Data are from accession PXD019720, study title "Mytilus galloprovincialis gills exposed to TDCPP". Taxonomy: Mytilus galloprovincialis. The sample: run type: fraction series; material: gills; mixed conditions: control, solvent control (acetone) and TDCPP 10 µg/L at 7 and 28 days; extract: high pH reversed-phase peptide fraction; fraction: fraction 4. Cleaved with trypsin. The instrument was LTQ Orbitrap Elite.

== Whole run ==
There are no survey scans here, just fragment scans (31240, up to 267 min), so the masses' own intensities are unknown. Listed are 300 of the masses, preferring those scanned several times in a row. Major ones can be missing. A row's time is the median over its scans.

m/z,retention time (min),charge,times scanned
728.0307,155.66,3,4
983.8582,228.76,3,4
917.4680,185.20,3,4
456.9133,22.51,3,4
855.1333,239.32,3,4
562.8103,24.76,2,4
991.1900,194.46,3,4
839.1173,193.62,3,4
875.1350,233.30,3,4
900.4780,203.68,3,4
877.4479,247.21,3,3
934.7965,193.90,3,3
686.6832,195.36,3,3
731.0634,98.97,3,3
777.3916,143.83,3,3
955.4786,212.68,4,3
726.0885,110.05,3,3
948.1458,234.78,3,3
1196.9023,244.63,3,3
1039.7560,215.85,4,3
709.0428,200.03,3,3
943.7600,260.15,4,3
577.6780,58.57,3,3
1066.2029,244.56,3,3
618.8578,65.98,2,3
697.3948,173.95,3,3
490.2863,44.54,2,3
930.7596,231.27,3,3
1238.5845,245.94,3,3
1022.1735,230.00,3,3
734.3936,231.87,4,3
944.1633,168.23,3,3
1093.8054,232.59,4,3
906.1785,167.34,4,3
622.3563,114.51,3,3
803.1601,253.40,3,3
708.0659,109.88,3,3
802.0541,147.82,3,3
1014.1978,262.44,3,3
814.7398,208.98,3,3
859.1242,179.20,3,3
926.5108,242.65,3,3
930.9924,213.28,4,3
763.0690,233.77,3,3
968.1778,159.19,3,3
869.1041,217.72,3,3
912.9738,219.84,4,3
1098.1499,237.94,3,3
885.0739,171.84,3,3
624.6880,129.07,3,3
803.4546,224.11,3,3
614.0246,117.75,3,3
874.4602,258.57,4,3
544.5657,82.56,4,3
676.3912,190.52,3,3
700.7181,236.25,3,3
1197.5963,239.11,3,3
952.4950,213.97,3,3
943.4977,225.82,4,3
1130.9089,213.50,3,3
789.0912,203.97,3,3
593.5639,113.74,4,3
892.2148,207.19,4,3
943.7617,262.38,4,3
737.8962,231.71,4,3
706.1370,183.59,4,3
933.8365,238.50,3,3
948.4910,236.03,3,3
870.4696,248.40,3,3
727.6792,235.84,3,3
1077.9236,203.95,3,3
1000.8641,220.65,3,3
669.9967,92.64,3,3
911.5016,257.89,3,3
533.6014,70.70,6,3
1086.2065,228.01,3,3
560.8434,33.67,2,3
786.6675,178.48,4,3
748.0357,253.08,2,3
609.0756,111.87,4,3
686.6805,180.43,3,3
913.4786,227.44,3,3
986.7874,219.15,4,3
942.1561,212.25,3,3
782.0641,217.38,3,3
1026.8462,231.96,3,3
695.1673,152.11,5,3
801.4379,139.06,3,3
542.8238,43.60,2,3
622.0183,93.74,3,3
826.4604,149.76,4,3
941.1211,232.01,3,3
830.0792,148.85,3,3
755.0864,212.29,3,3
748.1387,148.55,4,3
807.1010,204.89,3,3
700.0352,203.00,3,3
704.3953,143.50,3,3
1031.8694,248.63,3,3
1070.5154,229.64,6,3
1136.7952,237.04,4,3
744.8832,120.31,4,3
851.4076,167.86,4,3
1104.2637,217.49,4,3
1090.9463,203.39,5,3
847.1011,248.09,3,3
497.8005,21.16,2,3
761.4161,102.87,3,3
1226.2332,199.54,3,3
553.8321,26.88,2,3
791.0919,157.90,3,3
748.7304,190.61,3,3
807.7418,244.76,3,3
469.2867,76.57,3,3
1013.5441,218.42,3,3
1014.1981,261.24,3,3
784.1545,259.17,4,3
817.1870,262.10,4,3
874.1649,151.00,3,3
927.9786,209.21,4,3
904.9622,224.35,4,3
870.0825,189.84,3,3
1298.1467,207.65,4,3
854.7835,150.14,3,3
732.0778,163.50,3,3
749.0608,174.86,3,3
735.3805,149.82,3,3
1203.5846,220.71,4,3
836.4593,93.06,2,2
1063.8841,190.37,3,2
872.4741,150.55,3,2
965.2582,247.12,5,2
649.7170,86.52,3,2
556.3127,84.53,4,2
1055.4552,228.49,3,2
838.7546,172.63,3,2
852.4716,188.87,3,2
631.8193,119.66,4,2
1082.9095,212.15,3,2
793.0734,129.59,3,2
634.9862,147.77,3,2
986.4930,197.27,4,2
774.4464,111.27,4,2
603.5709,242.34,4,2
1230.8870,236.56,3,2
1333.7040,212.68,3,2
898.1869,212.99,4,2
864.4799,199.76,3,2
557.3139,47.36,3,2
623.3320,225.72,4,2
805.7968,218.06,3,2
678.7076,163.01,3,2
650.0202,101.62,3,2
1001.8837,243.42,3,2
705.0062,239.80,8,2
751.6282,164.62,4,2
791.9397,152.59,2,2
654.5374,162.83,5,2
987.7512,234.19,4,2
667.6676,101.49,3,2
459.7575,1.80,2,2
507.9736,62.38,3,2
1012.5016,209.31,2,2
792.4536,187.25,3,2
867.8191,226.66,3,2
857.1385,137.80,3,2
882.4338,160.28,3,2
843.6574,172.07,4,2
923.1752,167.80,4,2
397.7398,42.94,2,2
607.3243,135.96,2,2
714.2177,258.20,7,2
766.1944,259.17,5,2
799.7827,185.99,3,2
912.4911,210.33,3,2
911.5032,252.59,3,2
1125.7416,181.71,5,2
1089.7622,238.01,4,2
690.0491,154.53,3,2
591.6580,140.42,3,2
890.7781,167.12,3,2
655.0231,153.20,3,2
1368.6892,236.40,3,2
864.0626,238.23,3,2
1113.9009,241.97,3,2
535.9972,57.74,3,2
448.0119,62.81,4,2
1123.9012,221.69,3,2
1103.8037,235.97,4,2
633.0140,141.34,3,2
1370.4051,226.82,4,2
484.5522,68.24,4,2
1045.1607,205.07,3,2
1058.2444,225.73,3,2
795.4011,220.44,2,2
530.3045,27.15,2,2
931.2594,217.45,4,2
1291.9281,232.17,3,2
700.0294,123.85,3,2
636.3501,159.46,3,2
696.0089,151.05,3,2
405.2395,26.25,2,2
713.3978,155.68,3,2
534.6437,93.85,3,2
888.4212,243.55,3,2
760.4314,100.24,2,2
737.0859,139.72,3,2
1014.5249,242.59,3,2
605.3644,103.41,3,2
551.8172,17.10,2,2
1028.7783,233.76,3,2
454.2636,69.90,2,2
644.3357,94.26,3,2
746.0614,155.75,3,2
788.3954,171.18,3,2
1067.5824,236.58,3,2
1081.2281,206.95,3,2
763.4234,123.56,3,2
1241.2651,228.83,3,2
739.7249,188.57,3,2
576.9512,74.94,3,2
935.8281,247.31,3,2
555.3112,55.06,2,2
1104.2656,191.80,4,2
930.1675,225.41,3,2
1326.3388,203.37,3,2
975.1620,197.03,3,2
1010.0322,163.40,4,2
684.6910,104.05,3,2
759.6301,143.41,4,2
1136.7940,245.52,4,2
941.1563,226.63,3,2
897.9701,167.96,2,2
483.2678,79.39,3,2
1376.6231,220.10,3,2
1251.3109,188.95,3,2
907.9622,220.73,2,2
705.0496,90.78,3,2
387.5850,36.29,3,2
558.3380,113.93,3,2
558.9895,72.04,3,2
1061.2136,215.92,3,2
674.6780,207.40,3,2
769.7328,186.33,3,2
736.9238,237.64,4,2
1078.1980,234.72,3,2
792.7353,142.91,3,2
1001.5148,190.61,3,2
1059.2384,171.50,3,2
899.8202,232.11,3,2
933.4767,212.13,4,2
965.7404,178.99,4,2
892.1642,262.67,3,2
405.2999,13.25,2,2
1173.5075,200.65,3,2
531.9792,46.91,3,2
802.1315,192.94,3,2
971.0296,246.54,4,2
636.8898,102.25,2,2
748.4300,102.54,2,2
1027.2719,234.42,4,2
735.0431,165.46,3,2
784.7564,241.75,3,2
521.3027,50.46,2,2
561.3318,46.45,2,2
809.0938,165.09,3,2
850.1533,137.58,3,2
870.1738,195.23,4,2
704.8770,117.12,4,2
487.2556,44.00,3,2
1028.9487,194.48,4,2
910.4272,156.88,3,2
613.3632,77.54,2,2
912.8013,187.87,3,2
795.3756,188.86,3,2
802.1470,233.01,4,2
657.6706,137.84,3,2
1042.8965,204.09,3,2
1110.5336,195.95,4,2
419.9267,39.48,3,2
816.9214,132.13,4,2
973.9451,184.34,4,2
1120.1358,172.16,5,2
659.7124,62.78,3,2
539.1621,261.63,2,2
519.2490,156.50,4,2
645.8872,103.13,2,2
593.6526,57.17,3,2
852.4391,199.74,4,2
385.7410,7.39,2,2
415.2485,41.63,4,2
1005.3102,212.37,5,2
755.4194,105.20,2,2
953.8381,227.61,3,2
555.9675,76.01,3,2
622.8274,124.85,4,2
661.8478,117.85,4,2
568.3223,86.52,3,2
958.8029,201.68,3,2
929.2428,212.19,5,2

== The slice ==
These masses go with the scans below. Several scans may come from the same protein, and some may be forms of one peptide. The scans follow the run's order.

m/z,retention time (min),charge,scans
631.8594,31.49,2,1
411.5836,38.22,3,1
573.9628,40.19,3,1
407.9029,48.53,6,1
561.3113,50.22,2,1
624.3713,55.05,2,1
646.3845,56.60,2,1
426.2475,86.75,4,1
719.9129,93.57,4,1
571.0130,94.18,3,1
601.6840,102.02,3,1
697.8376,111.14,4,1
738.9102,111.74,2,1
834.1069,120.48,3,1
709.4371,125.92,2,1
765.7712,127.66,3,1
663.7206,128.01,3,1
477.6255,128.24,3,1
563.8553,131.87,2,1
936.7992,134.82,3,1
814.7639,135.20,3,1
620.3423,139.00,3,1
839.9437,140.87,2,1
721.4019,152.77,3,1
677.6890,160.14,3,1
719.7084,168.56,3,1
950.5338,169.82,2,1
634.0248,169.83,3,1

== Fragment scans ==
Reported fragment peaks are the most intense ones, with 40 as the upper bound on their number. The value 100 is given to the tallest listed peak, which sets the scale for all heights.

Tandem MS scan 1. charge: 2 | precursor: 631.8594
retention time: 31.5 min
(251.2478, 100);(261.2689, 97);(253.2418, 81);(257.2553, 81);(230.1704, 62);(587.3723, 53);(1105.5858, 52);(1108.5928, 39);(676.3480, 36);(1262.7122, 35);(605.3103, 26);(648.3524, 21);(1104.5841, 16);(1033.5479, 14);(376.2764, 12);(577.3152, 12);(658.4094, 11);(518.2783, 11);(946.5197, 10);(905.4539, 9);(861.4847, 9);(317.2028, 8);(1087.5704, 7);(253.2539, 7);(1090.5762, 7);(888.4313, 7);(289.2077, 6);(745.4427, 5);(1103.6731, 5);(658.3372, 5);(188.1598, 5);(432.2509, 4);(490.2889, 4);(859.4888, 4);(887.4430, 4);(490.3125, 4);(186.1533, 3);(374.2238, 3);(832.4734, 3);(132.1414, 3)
Annotation:
376.2764 → y1
587.3723 → y3
658.4094 → y4
745.4427 → y5
832.4734 → y6
946.5197 → y8
317.2028 → b1
374.2238 → b2
518.2783 → b4
605.3103 → b5
676.3480 → b6
887.4430 → b8
658.3372 → b6-H2O
289.2077 → a1
577.3152 → a5
648.3524 → a6
1262.7122 → precursor
230.1704 → intact tag
Peptide candidates: {"(tmt)-SGGSSAPNK(tmt)": "99%"}
From: calcium/calmodulin-dependent protein kinase (MGAL_10B033051, A0A8B6CT41)

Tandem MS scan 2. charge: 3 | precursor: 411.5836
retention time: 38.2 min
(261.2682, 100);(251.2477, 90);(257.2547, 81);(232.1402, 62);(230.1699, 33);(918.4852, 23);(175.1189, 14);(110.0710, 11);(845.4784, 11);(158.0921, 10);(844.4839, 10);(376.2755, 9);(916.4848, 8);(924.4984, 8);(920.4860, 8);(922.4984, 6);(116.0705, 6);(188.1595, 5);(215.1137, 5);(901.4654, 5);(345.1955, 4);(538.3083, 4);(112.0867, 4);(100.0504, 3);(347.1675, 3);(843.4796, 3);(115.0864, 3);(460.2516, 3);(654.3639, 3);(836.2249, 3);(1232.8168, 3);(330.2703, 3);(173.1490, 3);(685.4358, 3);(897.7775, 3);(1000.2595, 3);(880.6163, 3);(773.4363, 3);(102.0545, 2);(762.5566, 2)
Annotation:
175.1189 → y1
232.1402 → y2
347.1675 → y3
460.2516 → y4
158.0921 → y1-NH3
215.1137 → y2-NH3
102.0545 → immonium E
112.0867 → immonium R-NH3
230.1699 → intact tag
Peptide candidates: {"(tmt)-GK(tmt)EIDGR": "98%"}
From: Nucleolin (MGAL_10B047439, A0A8B6EPX2)

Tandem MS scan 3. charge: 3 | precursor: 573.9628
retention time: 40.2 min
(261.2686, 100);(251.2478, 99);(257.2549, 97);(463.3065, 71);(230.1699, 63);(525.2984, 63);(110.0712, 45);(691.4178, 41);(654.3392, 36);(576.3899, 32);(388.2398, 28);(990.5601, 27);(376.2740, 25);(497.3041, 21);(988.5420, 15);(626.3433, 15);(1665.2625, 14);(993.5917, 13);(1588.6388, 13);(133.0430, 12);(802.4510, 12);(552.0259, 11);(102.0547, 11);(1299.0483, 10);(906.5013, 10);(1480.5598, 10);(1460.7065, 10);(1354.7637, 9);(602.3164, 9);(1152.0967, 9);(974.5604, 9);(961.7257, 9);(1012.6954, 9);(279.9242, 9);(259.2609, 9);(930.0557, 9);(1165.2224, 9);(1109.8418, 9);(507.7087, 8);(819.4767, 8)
Annotation:
376.2740 → y1
463.3065 → y2
576.3899 → y3
691.4178 → y4
819.4767 → y5
906.5013 → y6
388.2398 → b2
525.2984 → b3
654.3392 → b4
802.4510 → y5-NH3
497.3041 → a3
626.3433 → a4
102.0547 → immonium E
110.0712 → immonium H
133.0430 → immonium C(cam)
230.1699 → intact tag
Peptide candidates: {"(tmt)-GTHEC(cam)SQDISK(tmt)": "99%"}
From: Vitellogenin domain-containing protein (MGAL_10B076141, A0A8B6HLJ4)

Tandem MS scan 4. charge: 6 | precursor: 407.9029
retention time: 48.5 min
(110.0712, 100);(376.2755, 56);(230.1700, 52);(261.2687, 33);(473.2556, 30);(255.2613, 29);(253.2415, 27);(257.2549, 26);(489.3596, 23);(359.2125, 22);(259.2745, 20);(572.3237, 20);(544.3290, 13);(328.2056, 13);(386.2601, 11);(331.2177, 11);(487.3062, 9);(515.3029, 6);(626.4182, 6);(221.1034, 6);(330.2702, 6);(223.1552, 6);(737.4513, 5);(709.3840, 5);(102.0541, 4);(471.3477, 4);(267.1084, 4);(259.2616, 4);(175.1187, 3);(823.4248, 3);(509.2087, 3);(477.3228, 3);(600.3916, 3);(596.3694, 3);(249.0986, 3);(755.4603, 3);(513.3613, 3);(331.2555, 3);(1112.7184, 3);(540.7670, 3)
Annotation:
376.2755 → y1
489.3596 → y2
626.4182 → y3
755.4603 → y4
1112.7184 → y5
359.2125 → b1
473.2556 → b2
572.3237 → b3
709.3840 → b4
823.4248 → b5
540.7670 → b7(2+)
471.3477 → y2-H2O
737.4513 → y4-H2O
331.2177 → a1
544.3290 → a3
249.0986 → internal EH-H2O
267.1084 → internal EH
487.3062 → internal K(tmt)E
509.2087 → internal HNQE
600.3916 → internal IK(tmt)E
102.0541 → immonium E
110.0712 → immonium H
230.1700 → intact tag
Peptide candidates: {"(tmt)-ENVHNQEHIK(tmt)EHLK(tmt)": "99%"}
From: Multiple coagulation factor deficiency protein 2 (MGAL_10B026865, A0A8B6D0Z0)

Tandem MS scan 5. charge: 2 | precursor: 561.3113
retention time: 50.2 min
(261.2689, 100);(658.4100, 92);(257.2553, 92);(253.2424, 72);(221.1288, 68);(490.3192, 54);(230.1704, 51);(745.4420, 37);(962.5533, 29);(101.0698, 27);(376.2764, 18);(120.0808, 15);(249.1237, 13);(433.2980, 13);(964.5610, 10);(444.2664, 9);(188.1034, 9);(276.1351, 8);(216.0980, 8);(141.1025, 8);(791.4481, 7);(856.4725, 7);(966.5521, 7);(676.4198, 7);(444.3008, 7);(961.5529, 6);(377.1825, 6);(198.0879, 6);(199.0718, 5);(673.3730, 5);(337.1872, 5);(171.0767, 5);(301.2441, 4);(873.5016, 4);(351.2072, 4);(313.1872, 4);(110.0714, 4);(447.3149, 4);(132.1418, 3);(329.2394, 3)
Annotation:
376.2764 → y1
433.2980 → y2
490.3192 → y3
658.4100 → y5
745.4420 → y6
873.5016 → y7
249.1237 → b2
377.1825 → b3
856.4725 → y7-NH3
221.1288 → a2
101.0698 → immonium Q
120.0808 → immonium F
230.1704 → intact tag
Peptide candidates: {"TFQSPAGGK(tmt)": "99%"}
From: Nucleolin (MGAL_10B047439, A0A8B6EPX2)

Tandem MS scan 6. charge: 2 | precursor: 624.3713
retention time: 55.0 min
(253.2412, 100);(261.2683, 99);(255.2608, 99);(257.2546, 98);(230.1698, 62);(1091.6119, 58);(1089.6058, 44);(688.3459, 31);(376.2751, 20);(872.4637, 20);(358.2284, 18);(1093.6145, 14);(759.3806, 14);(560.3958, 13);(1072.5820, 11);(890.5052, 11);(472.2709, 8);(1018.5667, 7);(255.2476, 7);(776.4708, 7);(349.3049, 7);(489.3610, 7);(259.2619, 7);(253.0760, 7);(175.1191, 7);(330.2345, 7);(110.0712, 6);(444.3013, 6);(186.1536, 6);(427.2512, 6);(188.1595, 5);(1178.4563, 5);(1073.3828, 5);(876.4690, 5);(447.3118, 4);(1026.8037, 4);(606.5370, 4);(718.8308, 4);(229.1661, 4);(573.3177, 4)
Annotation:
376.2751 → y1
489.3610 → y2
560.3958 → y3
776.4708 → y5
890.5052 → y6
358.2284 → b1
472.2709 → b2
573.3177 → b3
688.3459 → b4
759.3806 → b5
872.4637 → b6
330.2345 → a1
230.1698 → intact tag
Peptide candidates: {"(tmt)-QNTDAIK(tmt)": "99%"}
From: Dynactin 2 (MGAL_10B003874, A0A8B6GFK9)

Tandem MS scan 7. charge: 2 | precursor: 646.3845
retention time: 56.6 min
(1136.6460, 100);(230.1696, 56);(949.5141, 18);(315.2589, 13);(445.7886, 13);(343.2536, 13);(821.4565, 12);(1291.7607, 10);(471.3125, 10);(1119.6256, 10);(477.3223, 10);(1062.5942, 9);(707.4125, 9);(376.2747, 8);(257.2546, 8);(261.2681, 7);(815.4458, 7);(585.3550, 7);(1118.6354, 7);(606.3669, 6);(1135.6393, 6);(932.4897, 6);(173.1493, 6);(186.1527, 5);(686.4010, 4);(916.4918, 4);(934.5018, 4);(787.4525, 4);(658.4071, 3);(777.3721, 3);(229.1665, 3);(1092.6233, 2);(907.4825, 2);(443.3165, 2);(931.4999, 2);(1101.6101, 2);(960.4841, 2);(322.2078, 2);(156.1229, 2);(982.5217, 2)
Annotation:
376.2747 → y1
477.3223 → y2
606.3669 → y3
707.4125 → y4
821.4565 → y5
949.5141 → y6
343.2536 → b1
471.3125 → b2
585.3550 → b3
686.4010 → b4
815.4458 → b5
916.4918 → b6
931.4999 → y6-H2O
932.4897 → y6-NH3
315.2589 → a1
443.3165 → a2
658.4071 → a4
787.4525 → a5
1291.7607 → precursor
230.1696 → intact tag
Peptide candidates: {"(tmt)-LQNTQ(deam)TK(tmt)": "99%"}
From: Vitellogenin domain-containing protein (MGAL_10B076141, A0A8B6HLJ4)

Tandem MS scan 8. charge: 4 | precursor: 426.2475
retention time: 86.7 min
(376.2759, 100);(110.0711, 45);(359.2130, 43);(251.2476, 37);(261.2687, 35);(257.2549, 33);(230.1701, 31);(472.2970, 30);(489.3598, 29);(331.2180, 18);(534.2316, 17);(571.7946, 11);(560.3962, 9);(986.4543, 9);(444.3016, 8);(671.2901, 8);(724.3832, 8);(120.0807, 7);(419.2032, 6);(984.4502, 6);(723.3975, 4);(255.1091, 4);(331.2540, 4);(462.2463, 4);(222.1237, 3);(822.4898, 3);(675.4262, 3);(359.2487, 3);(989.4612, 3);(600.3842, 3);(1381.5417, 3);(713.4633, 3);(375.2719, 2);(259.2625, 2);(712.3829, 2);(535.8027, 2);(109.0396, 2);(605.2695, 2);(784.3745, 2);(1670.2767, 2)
Annotation:
376.2759 → y1
489.3598 → y2
560.3962 → y3
675.4262 → y4
822.4898 → y5
359.2130 → b1
472.2970 → b2
724.3832 → b4
571.7946 → b7(2+)
359.2487 → y1-NH3
331.2180 → a1
444.3016 → a2
419.2032 → internal DRF
534.2316 → internal DRFD
110.0711 → immonium H
120.0807 → immonium F
230.1701 → intact tag
Peptide candidates: {"(tmt)-ELHDRFDALK(tmt)": "99%"}
From: Septin (MGAL_10B044968, A0A8B6BFN0)

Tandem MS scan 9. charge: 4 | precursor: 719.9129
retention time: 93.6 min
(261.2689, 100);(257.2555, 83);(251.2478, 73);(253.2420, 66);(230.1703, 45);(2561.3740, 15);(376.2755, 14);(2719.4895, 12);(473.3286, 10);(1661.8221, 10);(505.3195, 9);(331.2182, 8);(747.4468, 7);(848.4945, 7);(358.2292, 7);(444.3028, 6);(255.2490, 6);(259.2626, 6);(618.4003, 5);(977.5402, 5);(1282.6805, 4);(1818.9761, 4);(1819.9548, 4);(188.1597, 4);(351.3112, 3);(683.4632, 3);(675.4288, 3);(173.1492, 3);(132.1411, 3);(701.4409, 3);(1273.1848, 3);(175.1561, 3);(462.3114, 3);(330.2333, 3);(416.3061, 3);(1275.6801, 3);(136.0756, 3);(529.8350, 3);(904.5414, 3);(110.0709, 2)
Annotation:
376.2755 → y1
505.3195 → y2
618.4003 → y3
747.4468 → y4
848.4945 → y5
977.5402 → y6
1818.9761 → y11
358.2292 → b1
529.8350 → b5(2+)
330.2333 → a1
230.1703 → intact tag
Peptide candidates: {"(tmt)-QLTK(tmt)EPEEEK(tmt)ETEIEK(tmt)": "90%"}
From: H15 domain-containing protein (MGAL_10B093804, A0A8B6DHD7)

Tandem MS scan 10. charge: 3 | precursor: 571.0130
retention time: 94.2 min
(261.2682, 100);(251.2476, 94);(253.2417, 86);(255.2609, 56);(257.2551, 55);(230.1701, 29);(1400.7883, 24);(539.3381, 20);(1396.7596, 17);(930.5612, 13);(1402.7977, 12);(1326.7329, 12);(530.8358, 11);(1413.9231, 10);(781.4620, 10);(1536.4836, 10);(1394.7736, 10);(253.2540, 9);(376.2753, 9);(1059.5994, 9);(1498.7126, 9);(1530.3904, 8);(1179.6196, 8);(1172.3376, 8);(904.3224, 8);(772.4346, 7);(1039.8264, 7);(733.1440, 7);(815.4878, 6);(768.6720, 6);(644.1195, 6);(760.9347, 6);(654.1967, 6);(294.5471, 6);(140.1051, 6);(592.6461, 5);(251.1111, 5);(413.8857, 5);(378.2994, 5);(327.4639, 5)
Annotation:
376.2753 → y1
539.3381 → y2
781.4620 → y4
930.5612 → b4
1059.5994 → b5
230.1701 → intact tag
Peptide candidates: {"(tmt)-K(tmt)EVDELYK(tmt)": "90%"}
From: Histone H2A (MGAL_10B002524, A0A8B6DKU4)

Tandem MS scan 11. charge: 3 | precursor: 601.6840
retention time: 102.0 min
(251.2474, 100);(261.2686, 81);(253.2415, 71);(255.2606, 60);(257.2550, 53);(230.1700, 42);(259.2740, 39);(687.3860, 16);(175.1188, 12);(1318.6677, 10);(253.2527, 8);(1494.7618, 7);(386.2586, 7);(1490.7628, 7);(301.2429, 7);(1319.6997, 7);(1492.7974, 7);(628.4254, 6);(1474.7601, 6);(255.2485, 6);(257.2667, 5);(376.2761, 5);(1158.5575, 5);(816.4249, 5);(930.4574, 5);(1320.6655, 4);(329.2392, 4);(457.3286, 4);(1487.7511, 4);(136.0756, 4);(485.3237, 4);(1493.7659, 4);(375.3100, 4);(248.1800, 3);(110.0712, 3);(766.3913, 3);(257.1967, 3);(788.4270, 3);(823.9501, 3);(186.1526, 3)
Annotation:
175.1188 → y1
329.2392 → b1
386.2586 → b2
485.3237 → b3
687.3860 → b5
816.4249 → b6
930.4574 → b7
628.4254 → y3-NH3
301.2429 → a1
457.3286 → a3
788.4270 → a6
230.1700 → intact tag
Peptide candidates: {"(tmt)-VGVSDENLDK(tmt)LR": "90%"}
From: Uncharacterized protein (MGAL_10B001640, A0A8B6D0V5)

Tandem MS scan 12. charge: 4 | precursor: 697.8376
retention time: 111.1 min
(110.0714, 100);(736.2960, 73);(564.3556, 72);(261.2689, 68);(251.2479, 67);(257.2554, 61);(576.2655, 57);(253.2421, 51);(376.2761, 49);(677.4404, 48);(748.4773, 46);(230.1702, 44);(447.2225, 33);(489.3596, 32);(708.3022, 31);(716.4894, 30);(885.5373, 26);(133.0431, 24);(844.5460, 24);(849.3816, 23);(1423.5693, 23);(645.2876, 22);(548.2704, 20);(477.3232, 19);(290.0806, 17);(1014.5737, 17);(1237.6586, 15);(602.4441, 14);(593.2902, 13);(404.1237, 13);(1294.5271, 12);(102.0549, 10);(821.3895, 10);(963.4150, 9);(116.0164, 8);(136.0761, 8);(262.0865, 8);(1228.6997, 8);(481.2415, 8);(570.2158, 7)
Annotation:
376.2761 → y1
477.3232 → y2
564.3556 → y3
677.4404 → y4
748.4773 → y5
885.5373 → y6
1014.5737 → y7
1228.6997 → y9
447.2225 → b2
576.2655 → b3
736.2960 → b4
849.3816 → b5
963.4150 → b6
1294.5271 → b9
1423.5693 → b10
548.2704 → a3
708.3022 → a4
821.3895 → a5
262.0865 → internal C(cam)E-CO
290.0806 → internal C(cam)E
481.2415 → internal EHTL
102.0549 → immonium E
110.0714 → immonium H
133.0431 → immonium C(cam)
230.1702 → intact tag
Peptide candidates: {"(tmt)-GC(cam)EC(cam)LNESDEHTLEHALSTK(tmt)": "99%"}
From: Thioredoxin-like protein 1 (MGAL_10B070038, A0A8B6BNP8)

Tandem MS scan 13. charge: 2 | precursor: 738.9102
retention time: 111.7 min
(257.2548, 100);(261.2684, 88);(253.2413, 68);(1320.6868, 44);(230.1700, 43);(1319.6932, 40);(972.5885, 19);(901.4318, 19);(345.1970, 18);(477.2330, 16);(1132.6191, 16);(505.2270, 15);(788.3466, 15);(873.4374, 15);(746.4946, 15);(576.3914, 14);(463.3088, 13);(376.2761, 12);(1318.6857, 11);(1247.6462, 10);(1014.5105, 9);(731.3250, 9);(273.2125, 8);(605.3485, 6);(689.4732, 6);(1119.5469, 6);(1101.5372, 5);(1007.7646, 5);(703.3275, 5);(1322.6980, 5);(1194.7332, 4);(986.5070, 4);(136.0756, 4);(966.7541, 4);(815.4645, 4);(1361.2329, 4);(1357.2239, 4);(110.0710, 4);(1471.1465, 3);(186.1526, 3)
Annotation:
376.2761 → y1
463.3088 → y2
576.3914 → y3
689.4732 → y4
746.4946 → y5
972.5885 → y7
1132.6191 → y8
345.1970 → b1
505.2270 → b2
731.3250 → b4
788.3466 → b5
901.4318 → b6
1014.5105 → b7
1101.5372 → b8
477.2330 → a2
703.3275 → a4
873.4374 → a6
230.1700 → intact tag
Peptide candidates: {"(tmt)-DC(cam)PEGLLSK(tmt)": "99%"}
From: EF-hand domain-containing protein (MGAL_10B017348, A0A8B6ERJ0)

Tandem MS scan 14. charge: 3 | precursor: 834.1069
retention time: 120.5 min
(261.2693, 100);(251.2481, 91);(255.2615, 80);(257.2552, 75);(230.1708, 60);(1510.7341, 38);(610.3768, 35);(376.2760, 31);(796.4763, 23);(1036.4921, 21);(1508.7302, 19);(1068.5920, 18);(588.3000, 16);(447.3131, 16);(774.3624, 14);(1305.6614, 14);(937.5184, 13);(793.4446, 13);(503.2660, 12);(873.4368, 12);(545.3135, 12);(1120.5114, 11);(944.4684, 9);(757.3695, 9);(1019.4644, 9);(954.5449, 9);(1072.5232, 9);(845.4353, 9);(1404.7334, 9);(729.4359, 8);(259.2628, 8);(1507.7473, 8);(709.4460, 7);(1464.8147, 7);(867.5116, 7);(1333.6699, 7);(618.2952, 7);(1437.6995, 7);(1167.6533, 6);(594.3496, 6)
Annotation:
376.2760 → y1
447.3131 → y2
610.3768 → y3
709.4460 → y4
796.4763 → y5
867.5116 → y6
954.5449 → y7
1068.5920 → y8
1167.6533 → y9
1464.8147 → y12
503.2660 → b3
618.2952 → b4
1036.4921 → b7
1333.6699 → b10
937.5184 → y7-NH3
757.3695 → b5-NH3
1019.4644 → b7-NH3
1120.5114 → b8-NH3
1305.6614 → a10
230.1708 → intact tag
Peptide candidates: {"(tmt)-GTDDRFDTPVVNSASVYAK(tmt)": "99%"}
From: Transmembrane protein 231 (MGAL_10B001818, A0A8B6FI18)
Another precursor seems to contribute: (tmt)-GWDEGVAQMSK(tmt) (2+), giving b3 588.3000, y3 594.3496, b5 774.3624, y5 793.4446, b6 873.4368, b7 944.4684, b8 1072.5232

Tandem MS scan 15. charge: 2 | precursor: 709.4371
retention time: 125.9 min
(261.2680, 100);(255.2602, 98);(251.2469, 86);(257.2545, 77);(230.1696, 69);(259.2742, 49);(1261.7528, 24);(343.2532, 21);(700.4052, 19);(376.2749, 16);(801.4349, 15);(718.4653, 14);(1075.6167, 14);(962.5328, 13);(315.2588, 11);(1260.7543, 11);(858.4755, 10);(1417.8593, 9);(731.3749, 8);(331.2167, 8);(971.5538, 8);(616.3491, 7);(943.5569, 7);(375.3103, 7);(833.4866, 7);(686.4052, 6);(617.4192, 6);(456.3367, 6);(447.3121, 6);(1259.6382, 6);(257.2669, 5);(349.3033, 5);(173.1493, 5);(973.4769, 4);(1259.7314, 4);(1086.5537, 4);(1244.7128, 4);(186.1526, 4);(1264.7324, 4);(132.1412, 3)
Annotation:
376.2749 → y1
447.3121 → y2
617.4192 → y4
718.4653 → y5
833.4866 → y6
962.5328 → y7
1075.6167 → y8
343.2532 → b1
456.3367 → b2
700.4052 → b4
858.4755 → b6
971.5538 → b7
315.2588 → a1
943.5569 → a7
1417.8593 → precursor
230.1696 → intact tag
Peptide candidates: {"(tmt)-LIEDTGLAK(tmt)": "99%"}
From: Transforming growth factor-beta-induced protein (MGAL_10B071309, A0A8B6C1U1)

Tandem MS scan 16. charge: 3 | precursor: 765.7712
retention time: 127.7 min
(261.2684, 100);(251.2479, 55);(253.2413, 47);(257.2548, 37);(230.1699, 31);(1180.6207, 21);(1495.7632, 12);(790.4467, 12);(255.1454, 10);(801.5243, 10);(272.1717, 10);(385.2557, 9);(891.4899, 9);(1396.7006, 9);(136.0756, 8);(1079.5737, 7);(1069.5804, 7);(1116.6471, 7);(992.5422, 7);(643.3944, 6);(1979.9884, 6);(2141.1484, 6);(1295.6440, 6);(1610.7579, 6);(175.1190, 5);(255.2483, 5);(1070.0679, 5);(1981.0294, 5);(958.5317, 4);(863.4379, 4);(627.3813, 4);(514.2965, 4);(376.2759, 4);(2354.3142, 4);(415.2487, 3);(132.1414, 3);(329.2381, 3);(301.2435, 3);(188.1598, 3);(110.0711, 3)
Annotation:
376.2759 → y1
790.4467 → y5
891.4899 → y11(2+)
415.2487 → b2
863.4379 → b6
136.0756 → immonium Y
230.1699 → intact tag
Peptide candidates: {"(tmt)-GQVYEGVWK(tmt)DDIAK(tmt)": "90%"}
From: MORN repeat-containing protein 3 (MGAL_10B066686, A0A8B6D6L8)

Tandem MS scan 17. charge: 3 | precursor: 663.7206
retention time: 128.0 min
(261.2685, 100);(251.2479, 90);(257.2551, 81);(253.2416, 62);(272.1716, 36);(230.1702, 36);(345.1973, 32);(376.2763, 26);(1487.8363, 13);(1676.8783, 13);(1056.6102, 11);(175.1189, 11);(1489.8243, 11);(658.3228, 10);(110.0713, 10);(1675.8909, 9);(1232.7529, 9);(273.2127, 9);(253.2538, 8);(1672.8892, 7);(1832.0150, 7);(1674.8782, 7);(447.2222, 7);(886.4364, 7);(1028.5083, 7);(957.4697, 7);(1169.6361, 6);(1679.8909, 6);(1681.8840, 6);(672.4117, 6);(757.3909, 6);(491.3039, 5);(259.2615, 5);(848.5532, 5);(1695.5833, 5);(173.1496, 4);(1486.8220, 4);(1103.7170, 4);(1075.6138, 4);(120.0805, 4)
Annotation:
376.2763 → y1
491.3039 → y2
848.5532 → y3
1103.7170 → y6
1232.7529 → y7
345.1973 → b1
658.3228 → b4
757.3909 → b5
886.4364 → b6
957.4697 → b7
1028.5083 → b8
230.1702 → intact tag
Peptide candidates: {"(tmt)-DPSEVEAALK(tmt)DK(tmt)": "99%"}
From: Nucleolin (MGAL_10B047439, A0A8B6EPX2)

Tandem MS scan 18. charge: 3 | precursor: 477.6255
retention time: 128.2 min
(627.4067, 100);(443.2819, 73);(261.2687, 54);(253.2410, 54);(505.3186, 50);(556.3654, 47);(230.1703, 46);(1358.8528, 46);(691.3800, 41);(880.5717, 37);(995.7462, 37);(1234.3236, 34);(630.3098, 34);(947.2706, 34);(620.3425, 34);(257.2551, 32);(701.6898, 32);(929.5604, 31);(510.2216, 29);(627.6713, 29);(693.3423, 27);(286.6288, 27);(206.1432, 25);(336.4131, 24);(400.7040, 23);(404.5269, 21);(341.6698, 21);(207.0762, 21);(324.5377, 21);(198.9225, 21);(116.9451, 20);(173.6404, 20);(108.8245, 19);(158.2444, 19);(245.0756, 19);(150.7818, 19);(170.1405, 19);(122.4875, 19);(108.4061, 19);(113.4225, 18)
Annotation:
505.3186 → y2
620.3425 → y3
691.3800 → y4
443.2819 → b2
556.3654 → b3
627.4067 → b4
230.1703 → intact tag
Peptide candidates: {"(tmt)-NVLALADEK(tmt)": "99%"}
From: a variant or close relative of Histone H2A (MGAL_10B002524, A0A8B6DKU4)

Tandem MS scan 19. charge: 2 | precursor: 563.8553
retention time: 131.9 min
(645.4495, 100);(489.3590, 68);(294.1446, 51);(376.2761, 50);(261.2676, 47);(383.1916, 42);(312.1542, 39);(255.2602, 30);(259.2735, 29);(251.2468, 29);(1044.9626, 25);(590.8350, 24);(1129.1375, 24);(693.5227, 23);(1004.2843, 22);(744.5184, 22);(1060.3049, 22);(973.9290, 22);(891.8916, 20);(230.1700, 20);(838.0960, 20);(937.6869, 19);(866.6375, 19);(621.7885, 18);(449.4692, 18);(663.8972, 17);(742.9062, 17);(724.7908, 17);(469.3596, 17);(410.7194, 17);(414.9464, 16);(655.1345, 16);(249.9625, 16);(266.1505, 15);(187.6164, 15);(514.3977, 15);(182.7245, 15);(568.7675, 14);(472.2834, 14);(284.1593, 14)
Annotation: nothing assigned
Peptide candidates: no confident match

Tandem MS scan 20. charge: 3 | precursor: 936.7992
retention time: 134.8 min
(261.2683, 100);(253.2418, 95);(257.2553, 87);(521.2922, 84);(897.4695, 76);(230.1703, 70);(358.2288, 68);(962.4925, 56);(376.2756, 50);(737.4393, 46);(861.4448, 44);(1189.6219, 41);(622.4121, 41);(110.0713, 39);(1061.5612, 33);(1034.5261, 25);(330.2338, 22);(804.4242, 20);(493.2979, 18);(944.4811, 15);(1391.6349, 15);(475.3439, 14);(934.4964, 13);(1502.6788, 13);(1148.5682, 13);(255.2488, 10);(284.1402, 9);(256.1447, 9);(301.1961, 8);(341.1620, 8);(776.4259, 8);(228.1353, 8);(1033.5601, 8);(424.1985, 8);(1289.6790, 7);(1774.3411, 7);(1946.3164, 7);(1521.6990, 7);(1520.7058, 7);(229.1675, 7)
Annotation:
376.2756 → y1
475.3439 → y2
622.4121 → y3
737.4393 → y4
897.4695 → y5
1034.5261 → y6
1148.5682 → y7
1520.7058 → y10
358.2288 → b1
521.2922 → b2
804.4242 → b4
861.4448 → b5
962.4925 → b6
1061.5612 → b7
1189.6219 → b8
1502.6788 → y10-H2O
944.4811 → b6-H2O
330.2338 → a1
493.2979 → a2
776.4259 → a4
934.4964 → a6
1033.5601 → a7
228.1353 → internal VQ
256.1447 → internal PW-CO
284.1402 → internal PW
341.1620 → internal PWG
110.0713 → immonium H
230.1703 → intact tag
1521.6990 → y10 M+1
Peptide candidates: {"(tmt)-QYPWGTVQVENENHC(cam)DFVK(tmt)": "99%"}
From: Septin (MGAL_10B044968, A0A8B6BFN0)

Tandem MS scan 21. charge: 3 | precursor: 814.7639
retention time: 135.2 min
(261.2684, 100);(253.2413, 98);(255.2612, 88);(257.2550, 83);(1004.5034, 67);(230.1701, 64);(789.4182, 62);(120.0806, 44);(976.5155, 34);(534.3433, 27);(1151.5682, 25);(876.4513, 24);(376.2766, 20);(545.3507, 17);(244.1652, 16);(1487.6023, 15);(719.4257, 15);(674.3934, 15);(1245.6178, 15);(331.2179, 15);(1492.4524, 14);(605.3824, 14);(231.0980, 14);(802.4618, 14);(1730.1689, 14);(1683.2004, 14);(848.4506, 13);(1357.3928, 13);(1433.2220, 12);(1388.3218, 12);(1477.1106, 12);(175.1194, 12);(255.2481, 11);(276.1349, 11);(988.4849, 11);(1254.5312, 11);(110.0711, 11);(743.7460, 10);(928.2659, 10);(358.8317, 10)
Annotation:
376.2766 → y1
534.3433 → y3
605.3824 → y4
719.4257 → y5
331.2179 → b1
545.3507 → b3
674.3934 → b4
789.4182 → b5
876.4513 → b6
1004.5034 → b7
1151.5682 → b8
802.4618 → y6-H2O
848.4506 → a6
976.5155 → a7
120.0806 → immonium F
230.1701 → intact tag
Peptide candidates: {"(tmt)-TITEDSQFQTELTNAGTK(tmt)": "99%"}
From: Thioredoxin-like protein 1 (MGAL_10B070038, A0A8B6BNP8)

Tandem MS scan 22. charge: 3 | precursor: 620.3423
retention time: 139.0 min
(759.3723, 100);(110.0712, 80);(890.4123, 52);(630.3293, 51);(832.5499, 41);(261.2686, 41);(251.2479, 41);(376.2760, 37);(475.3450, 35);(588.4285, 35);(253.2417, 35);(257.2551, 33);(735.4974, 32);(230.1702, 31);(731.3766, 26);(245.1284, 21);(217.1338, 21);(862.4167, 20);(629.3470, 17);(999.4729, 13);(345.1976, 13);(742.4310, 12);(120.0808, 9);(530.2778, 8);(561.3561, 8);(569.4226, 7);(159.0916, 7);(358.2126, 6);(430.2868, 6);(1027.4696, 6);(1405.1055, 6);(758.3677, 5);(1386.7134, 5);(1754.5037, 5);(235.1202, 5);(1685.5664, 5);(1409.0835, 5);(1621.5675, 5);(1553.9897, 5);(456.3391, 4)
Annotation:
376.2760 → y1
475.3450 → y2
588.4285 → y3
735.4974 → y4
832.5499 → y5
345.1976 → b1
630.3293 → b4
759.3723 → b5
890.4123 → b6
1027.4696 → b7
430.2868 → a2
731.3766 → a5
862.4167 → a6
999.4729 → a7
217.1338 → internal PF-CO
235.1202 → internal HP
245.1284 → internal PF
358.2126 → internal PFI
110.0712 → immonium H
120.0808 → immonium F
230.1702 → intact tag
Peptide candidates: {"(tmt)-DIGDEMHPFIVK(tmt)": "99%"}
From: Uncharacterized protein (MGAL_10B000850, A0A8B6FT57)

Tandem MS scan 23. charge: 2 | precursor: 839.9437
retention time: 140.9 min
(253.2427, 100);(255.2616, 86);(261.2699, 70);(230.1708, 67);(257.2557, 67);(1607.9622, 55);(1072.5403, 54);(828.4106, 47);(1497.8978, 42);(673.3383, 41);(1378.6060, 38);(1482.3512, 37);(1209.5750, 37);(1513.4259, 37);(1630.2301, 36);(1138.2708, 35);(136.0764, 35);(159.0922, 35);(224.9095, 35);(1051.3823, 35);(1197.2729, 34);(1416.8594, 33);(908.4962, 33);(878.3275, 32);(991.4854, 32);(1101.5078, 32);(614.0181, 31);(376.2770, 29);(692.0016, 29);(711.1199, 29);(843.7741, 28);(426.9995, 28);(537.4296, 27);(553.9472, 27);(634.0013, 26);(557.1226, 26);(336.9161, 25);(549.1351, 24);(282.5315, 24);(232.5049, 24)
Annotation: nothing assigned
Peptide candidates: unknown

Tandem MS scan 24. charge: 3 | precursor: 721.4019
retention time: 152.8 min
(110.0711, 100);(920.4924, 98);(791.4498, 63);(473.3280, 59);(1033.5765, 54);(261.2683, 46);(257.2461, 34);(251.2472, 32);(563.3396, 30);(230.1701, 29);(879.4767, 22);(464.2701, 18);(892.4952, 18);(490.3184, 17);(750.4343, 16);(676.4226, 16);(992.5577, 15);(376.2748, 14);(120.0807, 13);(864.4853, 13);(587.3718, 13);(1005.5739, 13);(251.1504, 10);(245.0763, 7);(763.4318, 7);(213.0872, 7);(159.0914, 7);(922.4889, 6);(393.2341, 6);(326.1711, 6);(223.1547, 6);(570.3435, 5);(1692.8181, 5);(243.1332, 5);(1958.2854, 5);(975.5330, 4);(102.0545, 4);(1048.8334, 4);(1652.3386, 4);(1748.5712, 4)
Annotation:
376.2748 → y1
473.3280 → y2
587.3718 → y3
750.4343 → y4
879.4767 → y5
992.5577 → y6
393.2341 → b1
464.2701 → b2
563.3396 → b3
676.4226 → b4
791.4498 → b5
920.4924 → b6
1033.5765 → b7
570.3435 → y3-NH3
975.5330 → y6-NH3
892.4952 → a6
223.1547 → internal LH-CO
243.1332 → internal EL
245.0763 → internal DE
251.1504 → internal LH
102.0545 → immonium E
110.0711 → immonium H
230.1701 → intact tag
Peptide candidates: {"(tmt)-YAVIDELHLEYNPK(tmt)": "99%"}
From: Uncharacterized protein (MGAL_10B000850, A0A8B6FT57)

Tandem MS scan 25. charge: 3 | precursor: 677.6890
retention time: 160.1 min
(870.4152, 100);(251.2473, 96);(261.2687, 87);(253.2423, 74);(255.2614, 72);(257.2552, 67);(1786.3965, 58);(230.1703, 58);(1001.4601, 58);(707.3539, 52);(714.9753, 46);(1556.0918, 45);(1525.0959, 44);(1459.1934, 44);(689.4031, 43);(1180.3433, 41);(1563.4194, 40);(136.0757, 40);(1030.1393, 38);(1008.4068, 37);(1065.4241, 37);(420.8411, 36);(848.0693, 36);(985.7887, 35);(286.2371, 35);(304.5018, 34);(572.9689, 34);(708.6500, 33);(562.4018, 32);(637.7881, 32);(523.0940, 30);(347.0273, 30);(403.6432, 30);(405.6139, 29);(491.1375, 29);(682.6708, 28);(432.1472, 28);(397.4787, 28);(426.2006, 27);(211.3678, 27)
Annotation:
689.4031 → y4
707.3539 → b5
870.4152 → b6
1001.4601 → b7
136.0757 → immonium Y
230.1703 → intact tag
Peptide candidates: {"(tmt)-SFGDAYMLVEPSEK(tmt)": "70%"}
From: Vacuolar protein sorting-associated protein 13A/C (MGAL_10B070249, A0A8B6GML2), if the peptide is right

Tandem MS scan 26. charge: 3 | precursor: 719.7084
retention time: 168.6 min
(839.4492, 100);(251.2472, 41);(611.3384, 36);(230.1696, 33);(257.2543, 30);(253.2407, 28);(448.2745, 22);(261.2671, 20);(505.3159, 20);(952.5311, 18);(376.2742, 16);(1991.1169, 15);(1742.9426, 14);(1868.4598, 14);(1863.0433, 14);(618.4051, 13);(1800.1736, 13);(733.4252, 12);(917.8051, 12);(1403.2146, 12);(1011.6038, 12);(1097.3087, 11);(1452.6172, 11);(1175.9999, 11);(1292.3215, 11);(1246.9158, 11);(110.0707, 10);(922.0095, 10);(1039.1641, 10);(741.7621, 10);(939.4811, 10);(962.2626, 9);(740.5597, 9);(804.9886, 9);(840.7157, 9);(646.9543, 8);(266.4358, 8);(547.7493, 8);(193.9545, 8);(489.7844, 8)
Annotation:
376.2742 → y1
505.3159 → y2
618.4051 → y3
733.4252 → y4
448.2745 → b2
611.3384 → b3
839.4492 → b5
952.5311 → b6
230.1696 → intact tag
Peptide candidates: {"(tmt)-FAYIDLENNDDLEK(tmt)": "99%"}
From: Nucleolin (MGAL_10B047439, A0A8B6EPX2)

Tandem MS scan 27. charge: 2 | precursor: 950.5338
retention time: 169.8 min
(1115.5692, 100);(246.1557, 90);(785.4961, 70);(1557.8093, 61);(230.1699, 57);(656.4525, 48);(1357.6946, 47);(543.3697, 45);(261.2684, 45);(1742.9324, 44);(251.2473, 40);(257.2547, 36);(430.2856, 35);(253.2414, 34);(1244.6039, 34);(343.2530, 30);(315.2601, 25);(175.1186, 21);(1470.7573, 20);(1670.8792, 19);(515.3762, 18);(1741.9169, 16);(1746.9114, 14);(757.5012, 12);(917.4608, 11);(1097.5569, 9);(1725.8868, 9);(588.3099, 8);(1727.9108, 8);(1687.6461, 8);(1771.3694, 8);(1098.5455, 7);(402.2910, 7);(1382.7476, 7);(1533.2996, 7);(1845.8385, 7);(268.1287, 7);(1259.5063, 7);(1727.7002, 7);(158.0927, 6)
Annotation:
175.1186 → y1
246.1557 → y2
588.3099 → y5
917.4608 → y8
1115.5692 → y10
1244.6039 → y11
1357.6946 → y12
1557.8093 → y14
343.2530 → b1
430.2856 → b2
543.3697 → b3
656.4525 → b4
785.4961 → b5
158.0927 → y1-NH3
1097.5569 → y10-H2O
1098.5455 → y10-NH3
315.2601 → a1
402.2910 → a2
515.3762 → a3
757.5012 → a5
230.1699 → intact tag
Peptide candidates: {"(tmt)-LSLLEPTSLEQVDAR": "99%"}
From: Dynactin 2 (MGAL_10B003874, A0A8B6GFK9)

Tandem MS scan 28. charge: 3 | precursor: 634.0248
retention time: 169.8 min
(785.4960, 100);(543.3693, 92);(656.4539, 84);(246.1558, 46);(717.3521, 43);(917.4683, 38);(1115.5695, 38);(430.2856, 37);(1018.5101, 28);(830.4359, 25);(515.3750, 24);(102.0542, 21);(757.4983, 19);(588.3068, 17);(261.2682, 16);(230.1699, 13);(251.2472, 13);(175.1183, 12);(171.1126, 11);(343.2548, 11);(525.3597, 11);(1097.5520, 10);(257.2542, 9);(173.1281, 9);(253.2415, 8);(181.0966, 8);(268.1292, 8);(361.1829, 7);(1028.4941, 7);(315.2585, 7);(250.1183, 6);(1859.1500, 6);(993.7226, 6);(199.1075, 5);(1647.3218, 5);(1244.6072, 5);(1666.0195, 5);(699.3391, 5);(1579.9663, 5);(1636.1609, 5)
The same neutral mass as scan 27, at another charge and at about the same time. Recurring here: that scan's b4, b5, y1, y2, y5, y8, y10 and y11.
Annotation:
175.1183 → y1
246.1558 → y2
361.1829 → y3
181.0966 → y3(2+)
588.3068 → y5
717.3521 → y6
830.4359 → y7
917.4683 → y8
1018.5101 → y9
1115.5695 → y10
1244.6072 → y11
343.2548 → b1
430.2856 → b2
543.3693 → b3
656.4539 → b4
785.4960 → b5
699.3391 → y6-H2O
1097.5520 → y10-H2O
525.3597 → b3-H2O
315.2585 → a1
515.3750 → a3
757.4983 → a5
171.1126 → internal PT-CO
199.1075 → internal PT
102.0542 → immonium E
230.1699 → intact tag
Peptide candidates: {"(tmt)-LSLLEPTSLEQVDAR": "99%"}
From: Dynactin 2 (MGAL_10B003874, A0A8B6GFK9)

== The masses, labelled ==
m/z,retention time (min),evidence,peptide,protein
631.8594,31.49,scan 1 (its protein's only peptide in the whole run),(tmt)-SGGSSAPNK(tmt),calcium/calmodulin-dependent protein kinase (A0A8B6CT41) (rests on one peptide)
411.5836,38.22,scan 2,(tmt)-GK(tmt)EIDGR,Nucleolin (A0A8B6EPX2)
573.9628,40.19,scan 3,(tmt)-GTHEC(cam)SQDISK(tmt),Vitellogenin domain-containing protein (A0A8B6HLJ4)
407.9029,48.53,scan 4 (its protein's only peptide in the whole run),(tmt)-ENVHNQEHIK(tmt)EHLK(tmt),Multiple coagulation factor deficiency protein 2 (A0A8B6D0Z0) (rests on one peptide)
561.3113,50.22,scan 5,TFQSPAGGK(tmt),Nucleolin (A0A8B6EPX2)
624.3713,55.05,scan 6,(tmt)-QNTDAIK(tmt),Dynactin 2 (A0A8B6GFK9)
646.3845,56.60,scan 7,(tmt)-LQNTQ(deam)TK(tmt),Vitellogenin domain-containing protein (A0A8B6HLJ4)
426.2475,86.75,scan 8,(tmt)-ELHDRFDALK(tmt),Septin (A0A8B6BFN0)
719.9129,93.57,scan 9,(tmt)-QLTK(tmt)EPEEEK(tmt)ETEIEK(tmt),H15 domain-containing protein (A0A8B6DHD7)
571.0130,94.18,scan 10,(tmt)-K(tmt)EVDELYK(tmt),Histone H2A (A0A8B6DKU4)
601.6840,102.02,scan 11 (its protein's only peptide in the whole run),(tmt)-VGVSDENLDK(tmt)LR,Uncharacterized protein (A0A8B6D0V5) (rests on one peptide)
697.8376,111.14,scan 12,(tmt)-GC(cam)EC(cam)LNESDEHTLEHALSTK(tmt),Thioredoxin-like protein 1 (A0A8B6BNP8)
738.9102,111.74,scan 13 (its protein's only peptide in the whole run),(tmt)-DC(cam)PEGLLSK(tmt),EF-hand domain-containing protein (A0A8B6ERJ0) (rests on one peptide)
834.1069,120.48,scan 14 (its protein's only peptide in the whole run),(tmt)-GTDDRFDTPVVNSASVYAK(tmt),Transmembrane protein 231 (A0A8B6FI18) (rests on one peptide)
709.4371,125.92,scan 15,(tmt)-LIEDTGLAK(tmt),Transforming growth factor-beta-induced protein (A0A8B6C1U1)
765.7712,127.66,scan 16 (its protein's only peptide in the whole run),(tmt)-GQVYEGVWK(tmt)DDIAK(tmt),MORN repeat-containing protein 3 (A0A8B6D6L8) (rests on one peptide)
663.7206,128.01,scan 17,(tmt)-DPSEVEAALK(tmt)DK(tmt),Nucleolin (A0A8B6EPX2)
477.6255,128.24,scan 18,(tmt)-NVLALADEK(tmt),a variant or close relative of Histone H2A (A0A8B6DKU4)
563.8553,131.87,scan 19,unassigned,-
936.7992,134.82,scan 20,(tmt)-QYPWGTVQVENENHC(cam)DFVK(tmt),Septin (A0A8B6BFN0)
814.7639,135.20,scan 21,(tmt)-TITEDSQFQTELTNAGTK(tmt),Thioredoxin-like protein 1 (A0A8B6BNP8)
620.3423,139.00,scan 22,(tmt)-DIGDEMHPFIVK(tmt),Uncharacterized protein (A0A8B6FT57)
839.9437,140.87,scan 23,unassigned,-
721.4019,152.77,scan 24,(tmt)-YAVIDELHLEYNPK(tmt),Uncharacterized protein (A0A8B6FT57)
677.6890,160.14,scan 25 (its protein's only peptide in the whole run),(tmt)-SFGDAYMLVEPSEK(tmt) (uncertain),"Vacuolar protein sorting-associated protein 13A/C (A0A8B6GML2), if the peptide is right (rests on one peptide)"
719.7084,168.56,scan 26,(tmt)-FAYIDLENNDDLEK(tmt),Nucleolin (A0A8B6EPX2)
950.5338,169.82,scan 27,(tmt)-LSLLEPTSLEQVDAR,Dynactin 2 (A0A8B6GFK9)
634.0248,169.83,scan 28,(tmt)-LSLLEPTSLEQVDAR,Dynactin 2 (A0A8B6GFK9)

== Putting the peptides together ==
- Scans 2, 5, 17 and 26: 4 peptides of Nucleolin (MGAL_10B047439, A0A8B6EPX2). These scans cover residues 268-281, 372-383, 403-411 and 483-489 of its 569 residues.
- Scans 3 and 7: 2 peptides of Vitellogenin domain-containing protein (MGAL_10B076141, A0A8B6HLJ4). These scans cover residues 229-239 and 1157-1163 of its 1620 residues.
- Scans 6, 27 and 28: 2 peptides of Dynactin 2 (MGAL_10B003874, A0A8B6GFK9). These scans cover residues 268-282 and 380-386 of its 401 residues.
- Scans 8 and 20: 2 peptides of Septin (MGAL_10B044968, A0A8B6BFN0). These scans cover residues 264-282 and 368-377 of its 421 residues.
- Scans 10 and 18: 2 peptides of Histone H2A (MGAL_10B002524, A0A8B6DKU4) or of its close relatives.
- Scans 12 and 21: 2 peptides of Thioredoxin-like protein 1 (MGAL_10B070038, A0A8B6BNP8). These scans cover residues 5-22 and 133-152 of its 287 residues.
- Scans 22 and 24: 2 peptides of Uncharacterized protein (MGAL_10B000850, A0A8B6FT57). These scans cover residues 508-519 and 526-539 of its 548 residues.